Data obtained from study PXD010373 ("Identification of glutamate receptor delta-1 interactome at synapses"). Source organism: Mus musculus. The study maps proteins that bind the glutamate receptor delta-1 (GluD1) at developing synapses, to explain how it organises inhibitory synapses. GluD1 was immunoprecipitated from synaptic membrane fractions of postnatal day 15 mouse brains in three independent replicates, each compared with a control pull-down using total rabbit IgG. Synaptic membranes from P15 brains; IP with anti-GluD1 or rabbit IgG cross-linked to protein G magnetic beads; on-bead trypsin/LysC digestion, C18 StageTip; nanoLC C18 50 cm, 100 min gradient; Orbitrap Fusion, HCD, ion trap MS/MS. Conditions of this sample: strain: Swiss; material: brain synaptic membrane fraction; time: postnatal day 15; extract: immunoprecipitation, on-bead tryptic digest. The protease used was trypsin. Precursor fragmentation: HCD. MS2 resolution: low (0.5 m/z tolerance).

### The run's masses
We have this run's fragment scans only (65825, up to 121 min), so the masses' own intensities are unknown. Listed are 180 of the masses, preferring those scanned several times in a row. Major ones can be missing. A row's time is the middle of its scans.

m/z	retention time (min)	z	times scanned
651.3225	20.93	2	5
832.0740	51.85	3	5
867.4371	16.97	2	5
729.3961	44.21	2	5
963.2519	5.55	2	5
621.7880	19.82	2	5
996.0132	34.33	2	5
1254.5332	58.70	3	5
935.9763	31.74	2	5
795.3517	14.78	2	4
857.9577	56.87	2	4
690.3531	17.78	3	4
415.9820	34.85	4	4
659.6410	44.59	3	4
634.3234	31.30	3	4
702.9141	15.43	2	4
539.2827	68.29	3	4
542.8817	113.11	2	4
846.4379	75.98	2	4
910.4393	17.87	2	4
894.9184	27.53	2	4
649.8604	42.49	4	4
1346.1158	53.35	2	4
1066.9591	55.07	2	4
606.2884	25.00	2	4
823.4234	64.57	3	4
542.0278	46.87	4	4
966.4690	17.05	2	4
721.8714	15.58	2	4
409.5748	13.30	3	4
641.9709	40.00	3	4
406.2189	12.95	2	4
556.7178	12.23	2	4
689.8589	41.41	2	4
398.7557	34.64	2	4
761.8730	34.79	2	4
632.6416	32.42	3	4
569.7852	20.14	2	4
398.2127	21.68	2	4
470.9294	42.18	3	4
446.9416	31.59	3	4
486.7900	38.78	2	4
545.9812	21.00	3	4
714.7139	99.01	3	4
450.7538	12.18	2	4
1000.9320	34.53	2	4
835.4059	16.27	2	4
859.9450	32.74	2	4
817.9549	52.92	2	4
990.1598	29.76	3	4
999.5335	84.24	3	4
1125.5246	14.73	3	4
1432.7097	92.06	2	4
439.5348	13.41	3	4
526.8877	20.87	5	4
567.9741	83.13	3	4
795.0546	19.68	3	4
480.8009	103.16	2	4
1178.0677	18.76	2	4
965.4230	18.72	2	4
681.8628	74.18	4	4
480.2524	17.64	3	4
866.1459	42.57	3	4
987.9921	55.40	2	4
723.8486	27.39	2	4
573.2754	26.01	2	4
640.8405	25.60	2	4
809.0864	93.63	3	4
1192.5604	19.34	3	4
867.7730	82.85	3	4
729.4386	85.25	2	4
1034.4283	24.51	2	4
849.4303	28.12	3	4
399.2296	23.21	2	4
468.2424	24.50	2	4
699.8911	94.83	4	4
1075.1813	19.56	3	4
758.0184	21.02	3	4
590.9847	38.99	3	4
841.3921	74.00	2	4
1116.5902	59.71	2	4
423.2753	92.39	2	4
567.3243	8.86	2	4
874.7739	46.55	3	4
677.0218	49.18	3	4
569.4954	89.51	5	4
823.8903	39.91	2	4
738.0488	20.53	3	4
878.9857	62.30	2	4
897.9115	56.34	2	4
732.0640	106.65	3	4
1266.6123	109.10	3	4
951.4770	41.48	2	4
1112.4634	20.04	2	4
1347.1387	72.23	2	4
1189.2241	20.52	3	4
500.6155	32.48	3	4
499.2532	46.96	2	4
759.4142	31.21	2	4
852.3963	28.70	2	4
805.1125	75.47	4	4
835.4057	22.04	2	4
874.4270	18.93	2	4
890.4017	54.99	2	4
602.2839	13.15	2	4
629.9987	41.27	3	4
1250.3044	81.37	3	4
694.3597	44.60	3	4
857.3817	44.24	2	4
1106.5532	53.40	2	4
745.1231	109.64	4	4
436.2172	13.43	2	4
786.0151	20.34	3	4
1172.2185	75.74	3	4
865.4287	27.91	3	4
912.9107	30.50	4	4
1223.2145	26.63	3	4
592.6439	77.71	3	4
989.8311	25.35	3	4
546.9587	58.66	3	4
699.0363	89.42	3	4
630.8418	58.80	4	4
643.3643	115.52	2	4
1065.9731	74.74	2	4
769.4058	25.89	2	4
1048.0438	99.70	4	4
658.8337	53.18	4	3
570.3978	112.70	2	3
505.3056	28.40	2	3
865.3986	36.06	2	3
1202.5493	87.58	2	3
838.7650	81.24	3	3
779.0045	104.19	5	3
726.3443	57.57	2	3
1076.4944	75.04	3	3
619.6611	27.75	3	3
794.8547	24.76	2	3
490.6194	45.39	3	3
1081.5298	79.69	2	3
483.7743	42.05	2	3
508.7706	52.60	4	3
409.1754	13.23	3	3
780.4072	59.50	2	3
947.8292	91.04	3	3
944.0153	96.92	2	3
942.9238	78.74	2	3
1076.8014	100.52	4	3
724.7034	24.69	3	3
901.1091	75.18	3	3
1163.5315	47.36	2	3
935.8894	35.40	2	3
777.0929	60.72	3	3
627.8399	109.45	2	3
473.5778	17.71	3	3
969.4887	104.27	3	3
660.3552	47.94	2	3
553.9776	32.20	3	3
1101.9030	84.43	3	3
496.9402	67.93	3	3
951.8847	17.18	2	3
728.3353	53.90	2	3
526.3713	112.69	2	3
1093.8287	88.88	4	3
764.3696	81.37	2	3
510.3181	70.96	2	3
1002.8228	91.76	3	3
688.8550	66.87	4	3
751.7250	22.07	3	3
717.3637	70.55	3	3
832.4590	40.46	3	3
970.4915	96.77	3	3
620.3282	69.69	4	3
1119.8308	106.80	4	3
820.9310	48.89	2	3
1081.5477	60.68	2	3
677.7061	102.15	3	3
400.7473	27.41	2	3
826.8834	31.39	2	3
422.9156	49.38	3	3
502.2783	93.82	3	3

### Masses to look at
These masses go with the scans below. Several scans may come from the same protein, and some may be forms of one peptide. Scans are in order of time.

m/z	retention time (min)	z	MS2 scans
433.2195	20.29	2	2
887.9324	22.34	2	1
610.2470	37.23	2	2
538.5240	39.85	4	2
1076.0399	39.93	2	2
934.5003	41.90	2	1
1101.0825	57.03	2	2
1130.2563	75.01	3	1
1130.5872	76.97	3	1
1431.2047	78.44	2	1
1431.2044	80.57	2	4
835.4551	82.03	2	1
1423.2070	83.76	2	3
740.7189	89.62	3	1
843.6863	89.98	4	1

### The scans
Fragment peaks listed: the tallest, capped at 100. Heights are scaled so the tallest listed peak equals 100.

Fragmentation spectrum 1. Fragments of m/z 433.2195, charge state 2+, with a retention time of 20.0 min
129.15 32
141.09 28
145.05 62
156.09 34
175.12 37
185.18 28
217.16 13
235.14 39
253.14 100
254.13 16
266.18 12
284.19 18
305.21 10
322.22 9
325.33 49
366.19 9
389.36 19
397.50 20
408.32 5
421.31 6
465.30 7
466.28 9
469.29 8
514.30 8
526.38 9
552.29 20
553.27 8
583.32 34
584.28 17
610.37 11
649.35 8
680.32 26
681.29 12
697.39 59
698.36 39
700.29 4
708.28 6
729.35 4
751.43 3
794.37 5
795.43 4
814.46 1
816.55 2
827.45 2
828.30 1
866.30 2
Candidate sequences:
1. APNGGFFR: 0.99
Source protein: Glutamate receptor ionotropic, delta-2 (Grid2, Q61625)
Annotation: 141.09 [a2], 175.12 [y1], 266.18 [b3-NH3], 305.21 [y2-NH3], 322.22 [y2], 469.29 [y3], 526.38 [y4], 583.32 [y5], 584.28 [y5 isotope], 680.32 [y6-NH3], 681.29 [y6-NH3 isotope], 697.39 [y6], 794.37 [y7]

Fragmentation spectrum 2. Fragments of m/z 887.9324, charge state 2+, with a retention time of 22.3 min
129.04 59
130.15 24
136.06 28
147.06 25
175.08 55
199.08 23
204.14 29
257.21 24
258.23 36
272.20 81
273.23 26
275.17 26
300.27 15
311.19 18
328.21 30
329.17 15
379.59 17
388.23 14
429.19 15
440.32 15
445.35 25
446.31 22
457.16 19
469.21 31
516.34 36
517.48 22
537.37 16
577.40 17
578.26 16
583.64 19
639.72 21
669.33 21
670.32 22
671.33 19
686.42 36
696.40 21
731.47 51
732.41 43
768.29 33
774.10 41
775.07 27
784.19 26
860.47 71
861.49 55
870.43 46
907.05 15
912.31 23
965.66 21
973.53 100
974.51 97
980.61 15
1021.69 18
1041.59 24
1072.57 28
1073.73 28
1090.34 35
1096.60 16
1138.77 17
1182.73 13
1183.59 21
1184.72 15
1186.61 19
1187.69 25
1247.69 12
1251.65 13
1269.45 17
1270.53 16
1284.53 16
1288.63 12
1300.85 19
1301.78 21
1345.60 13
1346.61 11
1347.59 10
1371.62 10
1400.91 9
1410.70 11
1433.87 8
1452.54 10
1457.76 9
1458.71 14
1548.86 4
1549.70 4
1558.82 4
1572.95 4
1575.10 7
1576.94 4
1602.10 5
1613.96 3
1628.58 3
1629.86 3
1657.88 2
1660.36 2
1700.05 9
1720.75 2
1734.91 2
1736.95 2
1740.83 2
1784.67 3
Candidate sequences:
1. SNGSENNVLESQAGIQK: 0.99
Source protein: Glutamate receptor ionotropic, delta-2 (Grid2, Q61625)
Annotation: 129.04 [y1-H2O], 147.06 [y1], 257.21 [y2-H2O], 275.17 [y2], 328.21 [b4-H2O], 388.23 [y3], 445.35 [y4], 457.16 [b5-H2O], 516.34 [y5], 731.47 [y7], 860.47 [y8], 973.53 [y9], 1072.57 [y10], 1186.61 [y11], 1628.58 [b16]

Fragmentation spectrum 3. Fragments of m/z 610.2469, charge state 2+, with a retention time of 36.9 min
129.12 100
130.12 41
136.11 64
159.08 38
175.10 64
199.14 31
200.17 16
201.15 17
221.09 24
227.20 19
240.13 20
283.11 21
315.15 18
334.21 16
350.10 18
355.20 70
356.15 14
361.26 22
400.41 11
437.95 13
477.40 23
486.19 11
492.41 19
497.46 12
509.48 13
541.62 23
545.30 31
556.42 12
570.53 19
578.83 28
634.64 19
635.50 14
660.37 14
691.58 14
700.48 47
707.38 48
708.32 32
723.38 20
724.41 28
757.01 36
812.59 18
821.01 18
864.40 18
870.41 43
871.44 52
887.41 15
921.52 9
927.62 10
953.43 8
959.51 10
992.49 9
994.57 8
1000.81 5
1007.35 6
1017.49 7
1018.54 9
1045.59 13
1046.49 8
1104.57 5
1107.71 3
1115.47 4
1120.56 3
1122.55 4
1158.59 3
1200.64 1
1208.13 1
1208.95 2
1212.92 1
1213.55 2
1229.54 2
Candidate sequences:
1. DSM(ox)YSQMWR: 0.99
Source protein: Glutamate receptor ionotropic, delta-2 (Grid2, Q61625)
Annotation: 136.11 [Imm-Y], 159.08 [Imm-W], 175.10 [a2 or y1], 350.10 [b3], 361.26 [y2], 492.41 [y3], 509.48 [y7 2+], 707.38 [y5], 870.41 [y6], 1017.49 [y7], 1104.57 [y8]

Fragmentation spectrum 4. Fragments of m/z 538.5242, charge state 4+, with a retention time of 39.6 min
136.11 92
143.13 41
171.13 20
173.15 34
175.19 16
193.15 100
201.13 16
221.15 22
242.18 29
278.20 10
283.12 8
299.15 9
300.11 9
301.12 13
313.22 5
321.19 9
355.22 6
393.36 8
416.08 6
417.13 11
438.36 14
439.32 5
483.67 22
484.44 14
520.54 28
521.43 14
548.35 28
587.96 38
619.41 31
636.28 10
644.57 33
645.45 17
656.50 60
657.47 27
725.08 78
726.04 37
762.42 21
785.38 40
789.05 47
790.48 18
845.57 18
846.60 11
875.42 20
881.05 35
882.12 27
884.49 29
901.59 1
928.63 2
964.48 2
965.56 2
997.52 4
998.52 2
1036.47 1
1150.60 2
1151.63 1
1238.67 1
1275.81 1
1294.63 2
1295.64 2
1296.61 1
Candidate sequences:
1. GYGIALQHGSPYRDVFSQR: 0.99
Source protein: Glutamate receptor ionotropic, delta-2 (Grid2, Q61625)
Annotation: 136.11 [Imm-Y], 175.19 [y1], 193.15 [a2], 221.15 [b2], 278.20 [b3], 483.67 [y12 3+ or b10-H2O 2+], 587.96 [y15 3+ or b16 3+], 636.28 [y5], 644.57 [y17 3+], 656.50 [y11 2+], 725.08 [y12 2+], 789.05 [y13 2+], 845.57 [y14 2+], 881.05 [y15 2+], 1150.60 [y9-NH3], 1151.63 [y9-NH3 isotope], 1294.63 [y11-NH3], 1295.64 [y11-NH3 isotope]

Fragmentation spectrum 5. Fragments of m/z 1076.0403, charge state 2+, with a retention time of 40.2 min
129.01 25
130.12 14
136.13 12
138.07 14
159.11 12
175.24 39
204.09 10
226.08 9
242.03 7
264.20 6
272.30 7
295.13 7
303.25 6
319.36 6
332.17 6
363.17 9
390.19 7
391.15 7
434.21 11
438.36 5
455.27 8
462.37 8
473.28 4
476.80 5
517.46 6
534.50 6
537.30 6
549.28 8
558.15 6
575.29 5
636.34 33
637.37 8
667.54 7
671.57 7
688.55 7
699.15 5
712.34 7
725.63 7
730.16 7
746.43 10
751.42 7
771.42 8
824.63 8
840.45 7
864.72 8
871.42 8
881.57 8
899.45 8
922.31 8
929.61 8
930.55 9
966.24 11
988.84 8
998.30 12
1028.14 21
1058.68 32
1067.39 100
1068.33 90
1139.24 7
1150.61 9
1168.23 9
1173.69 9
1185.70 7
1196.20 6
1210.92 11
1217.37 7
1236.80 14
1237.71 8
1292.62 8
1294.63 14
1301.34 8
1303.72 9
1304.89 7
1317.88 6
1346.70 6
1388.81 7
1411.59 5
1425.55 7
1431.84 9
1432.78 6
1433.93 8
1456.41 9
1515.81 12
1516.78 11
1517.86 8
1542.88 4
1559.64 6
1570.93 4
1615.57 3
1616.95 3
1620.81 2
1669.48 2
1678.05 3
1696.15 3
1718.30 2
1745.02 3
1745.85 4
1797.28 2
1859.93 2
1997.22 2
Candidate sequences:
1. GYGIALQHGSPYRDVFSQR: 0.99
Source protein: Glutamate receptor ionotropic, delta-2 (Grid2, Q61625)
Annotation: 136.13 [Imm-Y], 175.24 [y1], 204.09 [b2-NH3], 303.25 [y2], 363.17 [a4], 390.19 [y3], 391.15 [b4], 434.21 [a5], 462.37 [b5], 537.30 [y4], 575.29 [b6], 636.34 [y5], 637.37 [y5 isotope], 751.42 [y6], 840.45 [b8], 966.24 [y17 2+], 1067.39 [parent-H2O 2+], 1150.61 [y9-NH3], 1236.80 [y10-H2O], 1237.71 [y10-H2O isotope], 1294.63 [y11-NH3], 1431.84 [y12-NH3], 1432.78 [y12-NH3 isotope], 1515.81 [b14], 1516.78 [b14 isotope], 1745.02 [b16-NH3], 1745.85 [b16-NH3 isotope]

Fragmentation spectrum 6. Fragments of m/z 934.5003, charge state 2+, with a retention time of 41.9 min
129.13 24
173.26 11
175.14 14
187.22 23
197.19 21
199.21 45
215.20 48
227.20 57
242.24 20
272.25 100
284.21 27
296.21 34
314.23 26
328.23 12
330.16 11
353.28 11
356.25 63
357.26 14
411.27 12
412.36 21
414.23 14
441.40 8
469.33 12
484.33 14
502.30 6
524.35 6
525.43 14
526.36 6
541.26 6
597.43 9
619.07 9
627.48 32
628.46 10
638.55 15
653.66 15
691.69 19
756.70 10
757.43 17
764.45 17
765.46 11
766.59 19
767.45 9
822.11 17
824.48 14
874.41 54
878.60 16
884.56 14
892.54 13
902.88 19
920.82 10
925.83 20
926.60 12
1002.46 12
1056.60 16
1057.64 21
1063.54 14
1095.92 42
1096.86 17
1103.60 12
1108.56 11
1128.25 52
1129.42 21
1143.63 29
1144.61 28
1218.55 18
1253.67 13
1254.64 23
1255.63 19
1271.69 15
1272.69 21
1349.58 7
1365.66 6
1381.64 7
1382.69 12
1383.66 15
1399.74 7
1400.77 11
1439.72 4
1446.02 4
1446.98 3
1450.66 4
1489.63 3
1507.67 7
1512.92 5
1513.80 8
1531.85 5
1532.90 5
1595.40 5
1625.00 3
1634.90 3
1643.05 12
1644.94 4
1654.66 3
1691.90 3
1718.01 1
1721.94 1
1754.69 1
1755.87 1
Candidate sequences:
1. ILELQQSGDMDILKHK: 0.99
Source protein: Glutamate receptor ionotropic, delta-2 (Grid2, Q61625)
Annotation: 129.13 [y1-H2O], 199.21 [a2], 227.20 [b2], 284.21 [y2], 328.23 [a3], 356.25 [b3], 357.26 [b3 isotope], 412.36 [y3], 441.40 [a4], 469.33 [b4], 525.43 [y4], 526.36 [y4 isotope], 597.43 [b5], 627.48 [y11-H2O 2+], 638.55 [y5], 884.56 [y7], 925.83 [parent-H2O 2+], 1056.60 [y9], 1143.63 [y10], 1253.67 [y11-H2O], 1254.64 [y11-NH3], 1255.63 [y11-NH3 isotope], 1271.69 [y11], 1381.64 [y12-H2O], 1382.69 [y12-NH3], 1399.74 [y12], 1439.72 [b13-NH3], 1512.92 [y13], 1721.94 [b15]

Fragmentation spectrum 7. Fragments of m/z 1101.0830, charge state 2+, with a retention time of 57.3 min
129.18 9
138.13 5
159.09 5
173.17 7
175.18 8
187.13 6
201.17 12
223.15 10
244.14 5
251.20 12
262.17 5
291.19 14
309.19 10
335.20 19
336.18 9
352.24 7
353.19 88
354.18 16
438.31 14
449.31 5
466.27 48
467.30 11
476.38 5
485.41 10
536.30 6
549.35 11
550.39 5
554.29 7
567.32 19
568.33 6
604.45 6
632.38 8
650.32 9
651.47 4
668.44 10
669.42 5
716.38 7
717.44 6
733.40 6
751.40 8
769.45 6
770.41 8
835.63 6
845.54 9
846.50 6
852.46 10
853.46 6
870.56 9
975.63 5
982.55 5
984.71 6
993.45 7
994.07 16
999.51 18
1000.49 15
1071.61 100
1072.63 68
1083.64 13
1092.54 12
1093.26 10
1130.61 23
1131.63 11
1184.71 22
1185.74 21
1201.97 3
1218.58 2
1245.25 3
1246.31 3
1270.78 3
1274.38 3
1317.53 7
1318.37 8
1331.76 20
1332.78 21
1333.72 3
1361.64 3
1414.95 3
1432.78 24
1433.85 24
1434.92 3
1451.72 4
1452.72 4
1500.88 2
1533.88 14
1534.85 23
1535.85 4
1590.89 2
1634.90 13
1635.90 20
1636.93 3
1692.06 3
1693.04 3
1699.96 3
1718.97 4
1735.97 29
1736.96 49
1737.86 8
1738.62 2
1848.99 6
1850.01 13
Candidate sequences:
1. NTHITTTTFIPEQIQTLSR: 0.99
Source protein: Glutamate receptor ionotropic, delta-2 (Grid2, Q61625)
Annotation: 175.18 [y1], 244.14 [y2-H2O], 262.17 [y2], 335.20 [b3-H2O], 353.19 [b3], 354.18 [b3 isotope], 438.31 [a4], 449.31 [b4-NH3], 466.27 [b4], 467.30 [b4 isotope], 476.38 [y4], 536.30 [y9 2+], 549.35 [b5-H2O], 567.32 [b5], 568.33 [b5 isotope], 604.45 [y5], 650.32 [b6-H2O], 668.44 [b6], 669.42 [b6 isotope], 751.40 [b7-H2O], 769.45 [b7], 845.54 [y7], 846.50 [y7 isotope], 852.46 [b8-H2O], 870.56 [b8], 999.51 [b9-H2O], 1071.61 [y9], 1072.63 [y9 isotope], 1130.61 [b10], 1131.63 [b10 isotope], 1184.71 [y10], 1331.76 [y11], 1332.78 [y11 isotope], 1414.95 [y12-H2O], 1432.78 [y12], 1433.85 [y12 isotope], 1533.88 [y13], 1634.90 [y14], 1718.97 [y15-NH3], 1735.97 [y15], 1848.99 [y16]

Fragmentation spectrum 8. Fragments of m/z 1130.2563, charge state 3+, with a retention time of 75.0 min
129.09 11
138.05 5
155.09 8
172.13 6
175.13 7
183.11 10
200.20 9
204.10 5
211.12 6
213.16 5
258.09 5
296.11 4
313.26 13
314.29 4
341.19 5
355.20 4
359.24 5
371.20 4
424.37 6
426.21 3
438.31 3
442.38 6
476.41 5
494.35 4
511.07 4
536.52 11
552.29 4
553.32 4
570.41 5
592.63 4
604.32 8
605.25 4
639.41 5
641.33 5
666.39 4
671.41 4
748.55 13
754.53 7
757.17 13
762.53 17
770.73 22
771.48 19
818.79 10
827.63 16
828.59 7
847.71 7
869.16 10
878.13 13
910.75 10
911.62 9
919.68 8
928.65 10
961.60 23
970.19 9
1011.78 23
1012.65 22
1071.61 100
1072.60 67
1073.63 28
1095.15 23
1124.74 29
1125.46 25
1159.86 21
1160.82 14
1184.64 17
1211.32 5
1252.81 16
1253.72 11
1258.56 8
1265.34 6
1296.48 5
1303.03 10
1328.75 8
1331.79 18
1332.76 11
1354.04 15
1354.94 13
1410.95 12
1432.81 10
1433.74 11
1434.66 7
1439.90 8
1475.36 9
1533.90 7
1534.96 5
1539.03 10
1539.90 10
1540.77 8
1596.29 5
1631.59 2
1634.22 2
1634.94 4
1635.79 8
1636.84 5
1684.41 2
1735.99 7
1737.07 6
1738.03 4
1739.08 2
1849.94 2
Compared with scan 7, the neutral mass is about 1187.60 Da heavier. Recurring here: that scan's y9, y9 2+, y10, y11, y12, y13, y14 and y15.
Candidate sequences:
1. QALEQISDFRNTHITTTTFIPEQIQTLSR: 0.99
Source protein: Glutamate receptor ionotropic, delta-2 (Grid2, Q61625)
Annotation: 172.13 [a2], 175.13 [y1], 183.11 [b2-NH3], 200.20 [b2], 313.26 [b3], 359.24 [y6 2+], 442.38 [b4], 476.41 [y4], 536.52 [y9 2+], 552.29 [b5-H2O], 553.32 [b5-NH3], 570.41 [b5], 604.32 [y5], 605.25 [y5 isotope], 827.63 [b14 2+], 878.13 [b15 2+], 919.68 [b16-H2O 2+], 928.65 [b16 2+], 970.19 [b17-H2O 2+], 1071.61 [y9], 1072.60 [y9 isotope], 1159.86 [b20 2+], 1184.64 [y10], 1252.81 [y21 2+], 1331.79 [y11], 1332.76 [y11 isotope], 1354.04 [y23 2+], 1432.81 [y12], 1433.74 [y12 isotope], 1533.90 [y13], 1534.96 [y13 isotope], 1539.03 [y26 2+], 1634.94 [y14], 1735.99 [y15], 1737.07 [y15 isotope]

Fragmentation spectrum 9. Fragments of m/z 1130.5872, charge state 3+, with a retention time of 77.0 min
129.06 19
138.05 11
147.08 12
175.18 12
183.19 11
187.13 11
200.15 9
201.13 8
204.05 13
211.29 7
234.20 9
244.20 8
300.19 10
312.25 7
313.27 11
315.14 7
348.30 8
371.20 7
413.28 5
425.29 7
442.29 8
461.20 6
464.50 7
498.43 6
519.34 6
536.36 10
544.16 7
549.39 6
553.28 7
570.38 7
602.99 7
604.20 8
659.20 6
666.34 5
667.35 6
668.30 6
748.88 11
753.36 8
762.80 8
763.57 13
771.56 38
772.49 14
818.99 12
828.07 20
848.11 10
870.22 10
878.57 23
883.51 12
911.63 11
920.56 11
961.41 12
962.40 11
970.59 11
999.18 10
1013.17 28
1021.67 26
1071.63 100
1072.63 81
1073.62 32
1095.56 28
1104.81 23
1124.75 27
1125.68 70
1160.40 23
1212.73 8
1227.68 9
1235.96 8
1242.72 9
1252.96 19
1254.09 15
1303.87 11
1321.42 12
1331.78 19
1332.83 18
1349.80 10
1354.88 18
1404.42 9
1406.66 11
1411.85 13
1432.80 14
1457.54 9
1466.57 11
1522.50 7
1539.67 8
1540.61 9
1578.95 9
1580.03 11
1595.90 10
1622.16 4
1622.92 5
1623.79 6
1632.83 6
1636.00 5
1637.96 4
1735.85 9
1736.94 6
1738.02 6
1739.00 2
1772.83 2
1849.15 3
Relative to scan 8, the neutral mass is about 0.99 Da heavier. Recurring here: that scan's b15 2+, y1, y5, y9, y9 2+, y11, y12 and y15.
Candidate sequences:
1. QALEQISDFRN(deam)THITTTTFIPEQIQTLSR: 0.90
Source protein: Glutamate receptor ionotropic, delta-2 (Grid2, Q61625)
Annotation: 175.18 [y1], 183.19 [b2-NH3], 200.15 [b2], 244.20 [y2-H2O], 313.27 [b3], 425.29 [b4-NH3], 442.29 [b4], 536.36 [y9 2+], 553.28 [b5-NH3], 570.38 [b5], 604.20 [y5], 753.36 [b7-NH3], 771.56 [b13 2+], 818.99 [b14-H2O 2+], 828.07 [b14 2+], 878.57 [b15 2+], 970.59 [b17-H2O 2+], 1071.63 [y9], 1072.63 [y9 isotope], 1124.75 [parent-H2O 3+], 1160.40 [b20 2+], 1331.78 [y11], 1332.83 [y11 isotope], 1432.80 [y12], 1539.67 [y26 2+], 1595.90 [y27 2+], 1735.85 [y15], 1736.94 [y15 isotope], 1849.15 [y16]

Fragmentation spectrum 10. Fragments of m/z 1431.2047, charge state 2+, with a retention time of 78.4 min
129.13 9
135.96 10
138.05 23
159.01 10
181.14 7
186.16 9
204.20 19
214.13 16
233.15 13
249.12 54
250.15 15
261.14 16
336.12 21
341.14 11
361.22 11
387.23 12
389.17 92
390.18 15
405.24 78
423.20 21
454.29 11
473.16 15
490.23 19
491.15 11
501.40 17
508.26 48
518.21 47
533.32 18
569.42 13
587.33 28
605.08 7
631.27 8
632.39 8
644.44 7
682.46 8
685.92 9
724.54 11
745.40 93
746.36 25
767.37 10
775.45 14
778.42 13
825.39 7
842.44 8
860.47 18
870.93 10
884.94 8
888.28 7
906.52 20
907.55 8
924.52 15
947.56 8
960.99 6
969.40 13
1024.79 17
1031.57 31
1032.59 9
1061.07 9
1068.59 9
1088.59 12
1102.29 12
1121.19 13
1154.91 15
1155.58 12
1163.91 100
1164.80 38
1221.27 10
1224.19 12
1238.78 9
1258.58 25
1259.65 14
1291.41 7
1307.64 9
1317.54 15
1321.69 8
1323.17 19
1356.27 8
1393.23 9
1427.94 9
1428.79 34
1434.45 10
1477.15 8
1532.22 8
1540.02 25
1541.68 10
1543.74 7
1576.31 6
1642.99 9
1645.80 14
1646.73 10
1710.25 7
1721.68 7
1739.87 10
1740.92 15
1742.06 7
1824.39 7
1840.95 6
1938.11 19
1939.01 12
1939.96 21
Candidate sequences:
1. TM(ox)SSIPYQPTPTLGLNLGNDPDRGTSI: 0.99
Source protein: Glutamate receptor ionotropic, delta-2 (Grid2, Q61625)
Annotation: 249.12 [b2], 336.12 [b3], 405.24 [b4-H2O], 423.20 [b4], 508.26 [a5], 518.21 [b5-H2O], 533.32 [y5], 631.27 [y6-NH3], 745.40 [y7], 746.36 [y7 isotope], 778.42 [b7-H2O], 842.44 [y8-H2O], 860.47 [y8], 906.52 [b8-H2O], 924.52 [b8], 1031.57 [y10], 1032.59 [y10 isotope], 1163.91 [y22 2+], 1258.58 [y12], 1259.65 [y12 isotope], 1428.79 [y14], 1642.99 [y16], 1739.87 [y17], 1840.95 [y18], 1938.11 [y19], 1939.01 [y19 isotope]

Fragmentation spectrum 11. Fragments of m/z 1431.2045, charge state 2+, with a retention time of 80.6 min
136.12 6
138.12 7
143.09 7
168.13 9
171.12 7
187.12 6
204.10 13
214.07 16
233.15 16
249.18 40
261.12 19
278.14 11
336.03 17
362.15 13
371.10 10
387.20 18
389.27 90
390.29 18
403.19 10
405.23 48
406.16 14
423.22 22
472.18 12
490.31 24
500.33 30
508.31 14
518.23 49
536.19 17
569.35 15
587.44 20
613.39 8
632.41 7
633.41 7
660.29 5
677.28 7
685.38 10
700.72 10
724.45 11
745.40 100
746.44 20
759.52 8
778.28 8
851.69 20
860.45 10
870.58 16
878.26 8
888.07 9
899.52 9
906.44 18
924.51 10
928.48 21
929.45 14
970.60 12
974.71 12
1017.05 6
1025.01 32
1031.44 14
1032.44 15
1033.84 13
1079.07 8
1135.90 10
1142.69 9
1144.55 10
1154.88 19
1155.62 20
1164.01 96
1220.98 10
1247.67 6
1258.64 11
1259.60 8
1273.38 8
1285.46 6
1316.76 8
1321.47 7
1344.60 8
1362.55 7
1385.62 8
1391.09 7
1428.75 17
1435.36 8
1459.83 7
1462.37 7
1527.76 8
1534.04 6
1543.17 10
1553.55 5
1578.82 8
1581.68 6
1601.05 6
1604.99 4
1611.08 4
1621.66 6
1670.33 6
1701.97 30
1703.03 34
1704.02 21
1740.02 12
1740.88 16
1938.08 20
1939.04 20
The same precursor as scan 10, but 2 min later. Recurring here: that scan's y7, y8, y10, y12, y14, y17, y19 and y22 2+.
Candidate sequences:
1. TM(ox)SSIPYQPTPTLGLNLGNDPDRGTSI: 0.98
Source protein: Glutamate receptor ionotropic, delta-2 (Grid2, Q61625)
Annotation: 136.12 [Imm-Y], 249.18 [b2], 336.03 [b3], 405.23 [b4-H2O], 406.16 [b4-H2O isotope], 423.22 [b4], 508.31 [a5], 518.23 [b5-H2O], 536.19 [b5], 633.41 [b6], 745.40 [y7], 746.44 [y7 isotope], 778.28 [b7-H2O], 860.45 [y8], 870.58 [y17 2+], 906.44 [b8-H2O], 924.51 [b8], 974.71 [y9], 1031.44 [y10], 1033.84 [y20 2+], 1144.55 [y11], 1164.01 [y22 2+], 1258.64 [y12], 1259.60 [y12 isotope], 1428.75 [y14], 1740.02 [y17], 1938.08 [y19], 1939.04 [y19 isotope]

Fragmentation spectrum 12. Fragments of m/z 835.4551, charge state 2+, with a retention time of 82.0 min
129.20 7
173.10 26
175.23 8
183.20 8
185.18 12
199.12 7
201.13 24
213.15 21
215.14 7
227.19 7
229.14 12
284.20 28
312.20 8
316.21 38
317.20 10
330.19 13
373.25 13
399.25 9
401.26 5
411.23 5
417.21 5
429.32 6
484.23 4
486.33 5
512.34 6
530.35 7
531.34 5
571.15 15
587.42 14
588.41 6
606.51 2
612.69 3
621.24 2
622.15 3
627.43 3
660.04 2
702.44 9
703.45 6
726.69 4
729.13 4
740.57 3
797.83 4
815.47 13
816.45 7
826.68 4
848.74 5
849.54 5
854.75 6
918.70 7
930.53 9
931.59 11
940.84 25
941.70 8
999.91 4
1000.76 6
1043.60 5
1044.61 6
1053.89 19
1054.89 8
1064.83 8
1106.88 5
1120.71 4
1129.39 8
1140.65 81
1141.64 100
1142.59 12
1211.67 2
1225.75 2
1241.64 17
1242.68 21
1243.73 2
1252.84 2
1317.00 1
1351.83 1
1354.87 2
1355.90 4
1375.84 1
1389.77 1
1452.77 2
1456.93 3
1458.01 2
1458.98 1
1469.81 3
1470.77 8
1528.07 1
Candidate sequences:
1. SIDLTPLDIDTLPTR: 0.99
Source protein: Glutamate receptor ionotropic, delta-2 (Grid2, Q61625)
Annotation: 173.10 [a2], 175.23 [y1], 183.20 [b2-H2O], 201.13 [b2], 316.21 [b3], 373.25 [y3], 399.25 [y7-H2O 2+], 401.26 [a4], 411.23 [b4-H2O], 429.32 [b4], 486.33 [y4], 512.34 [b5-H2O], 530.35 [b5], 571.15 [y10 2+], 587.42 [y5], 588.41 [y5 isotope], 627.43 [b6], 702.44 [y6], 740.57 [b7], 815.47 [y7], 816.45 [y7 isotope], 930.53 [y8], 1043.60 [y9], 1140.65 [y10], 1241.64 [y11], 1354.87 [y12], 1452.77 [y13-NH3], 1469.81 [y13]

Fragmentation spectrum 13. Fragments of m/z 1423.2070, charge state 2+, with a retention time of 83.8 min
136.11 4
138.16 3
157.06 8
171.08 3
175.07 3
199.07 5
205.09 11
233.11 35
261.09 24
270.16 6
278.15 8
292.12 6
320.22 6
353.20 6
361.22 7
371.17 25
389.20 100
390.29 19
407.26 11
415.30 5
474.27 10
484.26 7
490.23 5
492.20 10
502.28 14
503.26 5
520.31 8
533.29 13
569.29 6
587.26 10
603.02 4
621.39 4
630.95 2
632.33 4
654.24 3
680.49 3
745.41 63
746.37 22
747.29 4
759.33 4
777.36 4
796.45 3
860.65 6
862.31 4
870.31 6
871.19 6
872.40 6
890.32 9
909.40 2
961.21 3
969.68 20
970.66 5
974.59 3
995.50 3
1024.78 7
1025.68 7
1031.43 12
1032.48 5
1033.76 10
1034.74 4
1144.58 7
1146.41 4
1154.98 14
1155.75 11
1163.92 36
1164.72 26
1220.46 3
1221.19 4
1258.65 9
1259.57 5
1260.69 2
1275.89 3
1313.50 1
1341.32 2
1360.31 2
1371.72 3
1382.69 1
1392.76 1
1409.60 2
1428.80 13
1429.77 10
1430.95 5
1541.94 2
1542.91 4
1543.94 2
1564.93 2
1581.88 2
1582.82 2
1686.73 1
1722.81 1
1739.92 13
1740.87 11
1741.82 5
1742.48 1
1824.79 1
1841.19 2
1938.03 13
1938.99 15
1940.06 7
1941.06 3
Against scan 11, the neutral mass is about 15.99 Da lighter. The peaks in common include scan 11's y10, y11, y12, y14, y17, y19, y20 2+ and y22 2+. Moved by the same mass: that scan's b2 to 233.11, b4 to 407.26, b5 to 520.31.
Candidate sequences:
1. TMSSIPYQPTPTLGLNLGNDPDRGTSI: 0.99
Source protein: Glutamate receptor ionotropic, delta-2 (Grid2, Q61625)
Annotation: 136.11 [Imm-Y], 205.09 [a2], 233.11 [b2], 292.12 [a3], 389.20 [b4-H2O], 390.29 [b4-H2O isotope], 407.26 [b4], 492.20 [a5], 502.28 [b5-H2O], 520.31 [b5], 533.29 [y5], 745.41 [y7], 746.37 [y7 isotope], 890.32 [b8-H2O], 969.68 [y19 2+], 974.59 [y9], 1031.43 [y10], 1032.48 [y10 isotope], 1033.76 [y20 2+], 1144.58 [y11], 1163.92 [y22 2+], 1258.65 [y12], 1259.57 [y12 isotope], 1371.72 [y13], 1428.80 [y14], 1429.77 [y14 isotope], 1739.92 [y17], 1740.87 [y17 isotope], 1938.03 [y19], 1938.99 [y19 isotope]

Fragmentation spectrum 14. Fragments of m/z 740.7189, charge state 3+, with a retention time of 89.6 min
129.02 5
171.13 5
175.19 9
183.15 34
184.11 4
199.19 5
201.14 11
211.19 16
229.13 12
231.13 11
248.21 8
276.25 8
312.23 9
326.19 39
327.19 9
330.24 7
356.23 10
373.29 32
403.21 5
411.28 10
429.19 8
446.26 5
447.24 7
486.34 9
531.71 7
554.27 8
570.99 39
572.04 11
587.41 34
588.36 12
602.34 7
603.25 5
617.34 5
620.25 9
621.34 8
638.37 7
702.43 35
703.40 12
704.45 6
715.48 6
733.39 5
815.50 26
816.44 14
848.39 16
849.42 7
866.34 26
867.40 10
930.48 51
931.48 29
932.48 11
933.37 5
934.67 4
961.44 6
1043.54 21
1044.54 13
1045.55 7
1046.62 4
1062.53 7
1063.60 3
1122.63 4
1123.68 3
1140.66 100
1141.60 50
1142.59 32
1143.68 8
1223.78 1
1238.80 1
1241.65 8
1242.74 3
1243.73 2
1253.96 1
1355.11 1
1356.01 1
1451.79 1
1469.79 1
Against scan 12, the neutral mass is about 550.24 Da heavier. Shared peaks include that scan's y6, y7, y8, y9, y10, y10 2+, y11 and y13. Moved by the same mass: that scan's b3 to 866.34 (b8 here).
Candidate sequences:
1. QFSTSSIDLTPLDIDTLPTR: 0.99
Source protein: Glutamate receptor ionotropic, delta-2 (Grid2, Q61625)
Annotation: 175.19 [y1], 248.21 [a2], 276.25 [y2 or b2], 356.23 [y3-NH3], 373.29 [y3], 446.26 [b4-H2O], 447.24 [b4-NH3], 486.34 [y4], 531.71 [b10-H2O 2+], 570.99 [y10 2+], 587.41 [y5], 588.36 [y5 isotope], 620.25 [b6-H2O], 638.37 [b6], 702.43 [y6], 733.39 [b7-H2O], 815.50 [y7], 816.44 [y7 isotope], 848.39 [b8-H2O], 866.34 [b8], 867.40 [b8 isotope], 930.48 [y8], 931.48 [y8 isotope], 961.44 [b9-H2O], 1043.54 [y9], 1044.54 [y9 isotope], 1062.53 [b10-H2O], 1063.60 [b10-H2O isotope], 1122.63 [y10-H2O], 1123.68 [y10-H2O isotope], 1140.66 [y10], 1141.60 [y10 isotope], 1241.65 [y11], 1242.74 [y11 isotope], 1469.79 [y13]

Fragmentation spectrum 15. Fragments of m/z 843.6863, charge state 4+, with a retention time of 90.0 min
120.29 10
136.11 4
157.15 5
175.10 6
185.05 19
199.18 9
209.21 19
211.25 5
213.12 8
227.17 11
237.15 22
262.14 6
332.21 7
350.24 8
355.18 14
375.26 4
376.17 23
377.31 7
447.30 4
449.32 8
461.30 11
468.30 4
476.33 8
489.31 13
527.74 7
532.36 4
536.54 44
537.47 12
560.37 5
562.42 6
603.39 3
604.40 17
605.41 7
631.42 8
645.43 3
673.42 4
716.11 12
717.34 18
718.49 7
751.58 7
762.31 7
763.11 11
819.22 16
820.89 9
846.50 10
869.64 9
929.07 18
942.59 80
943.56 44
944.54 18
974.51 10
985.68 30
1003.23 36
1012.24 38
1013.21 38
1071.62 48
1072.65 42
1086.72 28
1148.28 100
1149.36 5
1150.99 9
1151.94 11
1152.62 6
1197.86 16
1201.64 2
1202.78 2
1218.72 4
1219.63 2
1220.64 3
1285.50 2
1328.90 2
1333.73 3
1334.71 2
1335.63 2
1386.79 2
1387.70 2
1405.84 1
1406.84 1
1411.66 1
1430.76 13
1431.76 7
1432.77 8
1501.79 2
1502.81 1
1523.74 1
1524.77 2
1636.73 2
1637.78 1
Compared with scan 8, the neutral mass is about 17.03 Da lighter. Shared peaks include scan 8's y1, y4, y5, y9, y9 2+ and y12. Moved by the same mass, divided by the ion's charge: that scan's b14 2+ to 819.22, b15 2+ to 869.64, b20 2+ to 1150.99.
Candidate sequences:
1. (pyro)-QALEQISDFRNTHITTTTFIPEQIQTLSR: 0.98
Source protein: Glutamate receptor ionotropic, delta-2 (Grid2, Q61625)
Annotation: 120.29 [Imm-F], 157.15 [y1-H2O], 175.10 [y1], 213.12 [b4 2+], 262.14 [y2], 375.26 [y3], 476.33 [y4], 536.54 [y9 2+], 604.40 [y5], 605.41 [y5 isotope], 717.34 [y6], 718.49 [y6 isotope], 819.22 [b14 2+], 869.64 [b15 2+], 974.51 [y8], 1012.24 [b18-H2O 2+], 1071.62 [y9], 1150.99 [b20 2+], 1386.79 [b12], 1432.77 [y12], 1523.74 [b13]

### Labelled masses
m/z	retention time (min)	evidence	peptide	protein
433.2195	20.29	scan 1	APNGGFFR	Grid2
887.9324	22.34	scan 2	SNGSENNVLESQAGIQK	Grid2
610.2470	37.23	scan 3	DSM(ox)YSQMWR	Grid2
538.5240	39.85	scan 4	GYGIALQHGSPYRDVFSQR	Grid2
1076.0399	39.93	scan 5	GYGIALQHGSPYRDVFSQR	Grid2
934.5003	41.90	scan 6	ILELQQSGDMDILKHK	Grid2
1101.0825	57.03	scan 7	NTHITTTTFIPEQIQTLSR	Grid2
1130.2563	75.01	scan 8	QALEQISDFRNTHITTTTFIPEQIQTLSR	Grid2
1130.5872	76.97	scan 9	QALEQISDFRN(deam)THITTTTFIPEQIQTLSR	Grid2
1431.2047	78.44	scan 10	TM(ox)SSIPYQPTPTLGLNLGNDPDRGTSI	Grid2
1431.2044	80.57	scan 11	TM(ox)SSIPYQPTPTLGLNLGNDPDRGTSI	Grid2
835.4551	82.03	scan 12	SIDLTPLDIDTLPTR	Grid2
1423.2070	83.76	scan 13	TMSSIPYQPTPTLGLNLGNDPDRGTSI	Grid2
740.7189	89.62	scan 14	QFSTSSIDLTPLDIDTLPTR	Grid2
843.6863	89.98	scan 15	(pyro)-QALEQISDFRNTHITTTTFIPEQIQTLSR	Grid2

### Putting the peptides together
- Scans 1, 2, 3, 4, 5, 6, 7, 8, 9, 10, 11, 12, 13, 14 and 15: 10 peptides of Glutamate receptor ionotropic, delta-2 (Grid2, Q61625). These scans cover residues 702-710, 715-731, 769-803, 894-942, 969-976 and 981-1007 of its 1007 residues.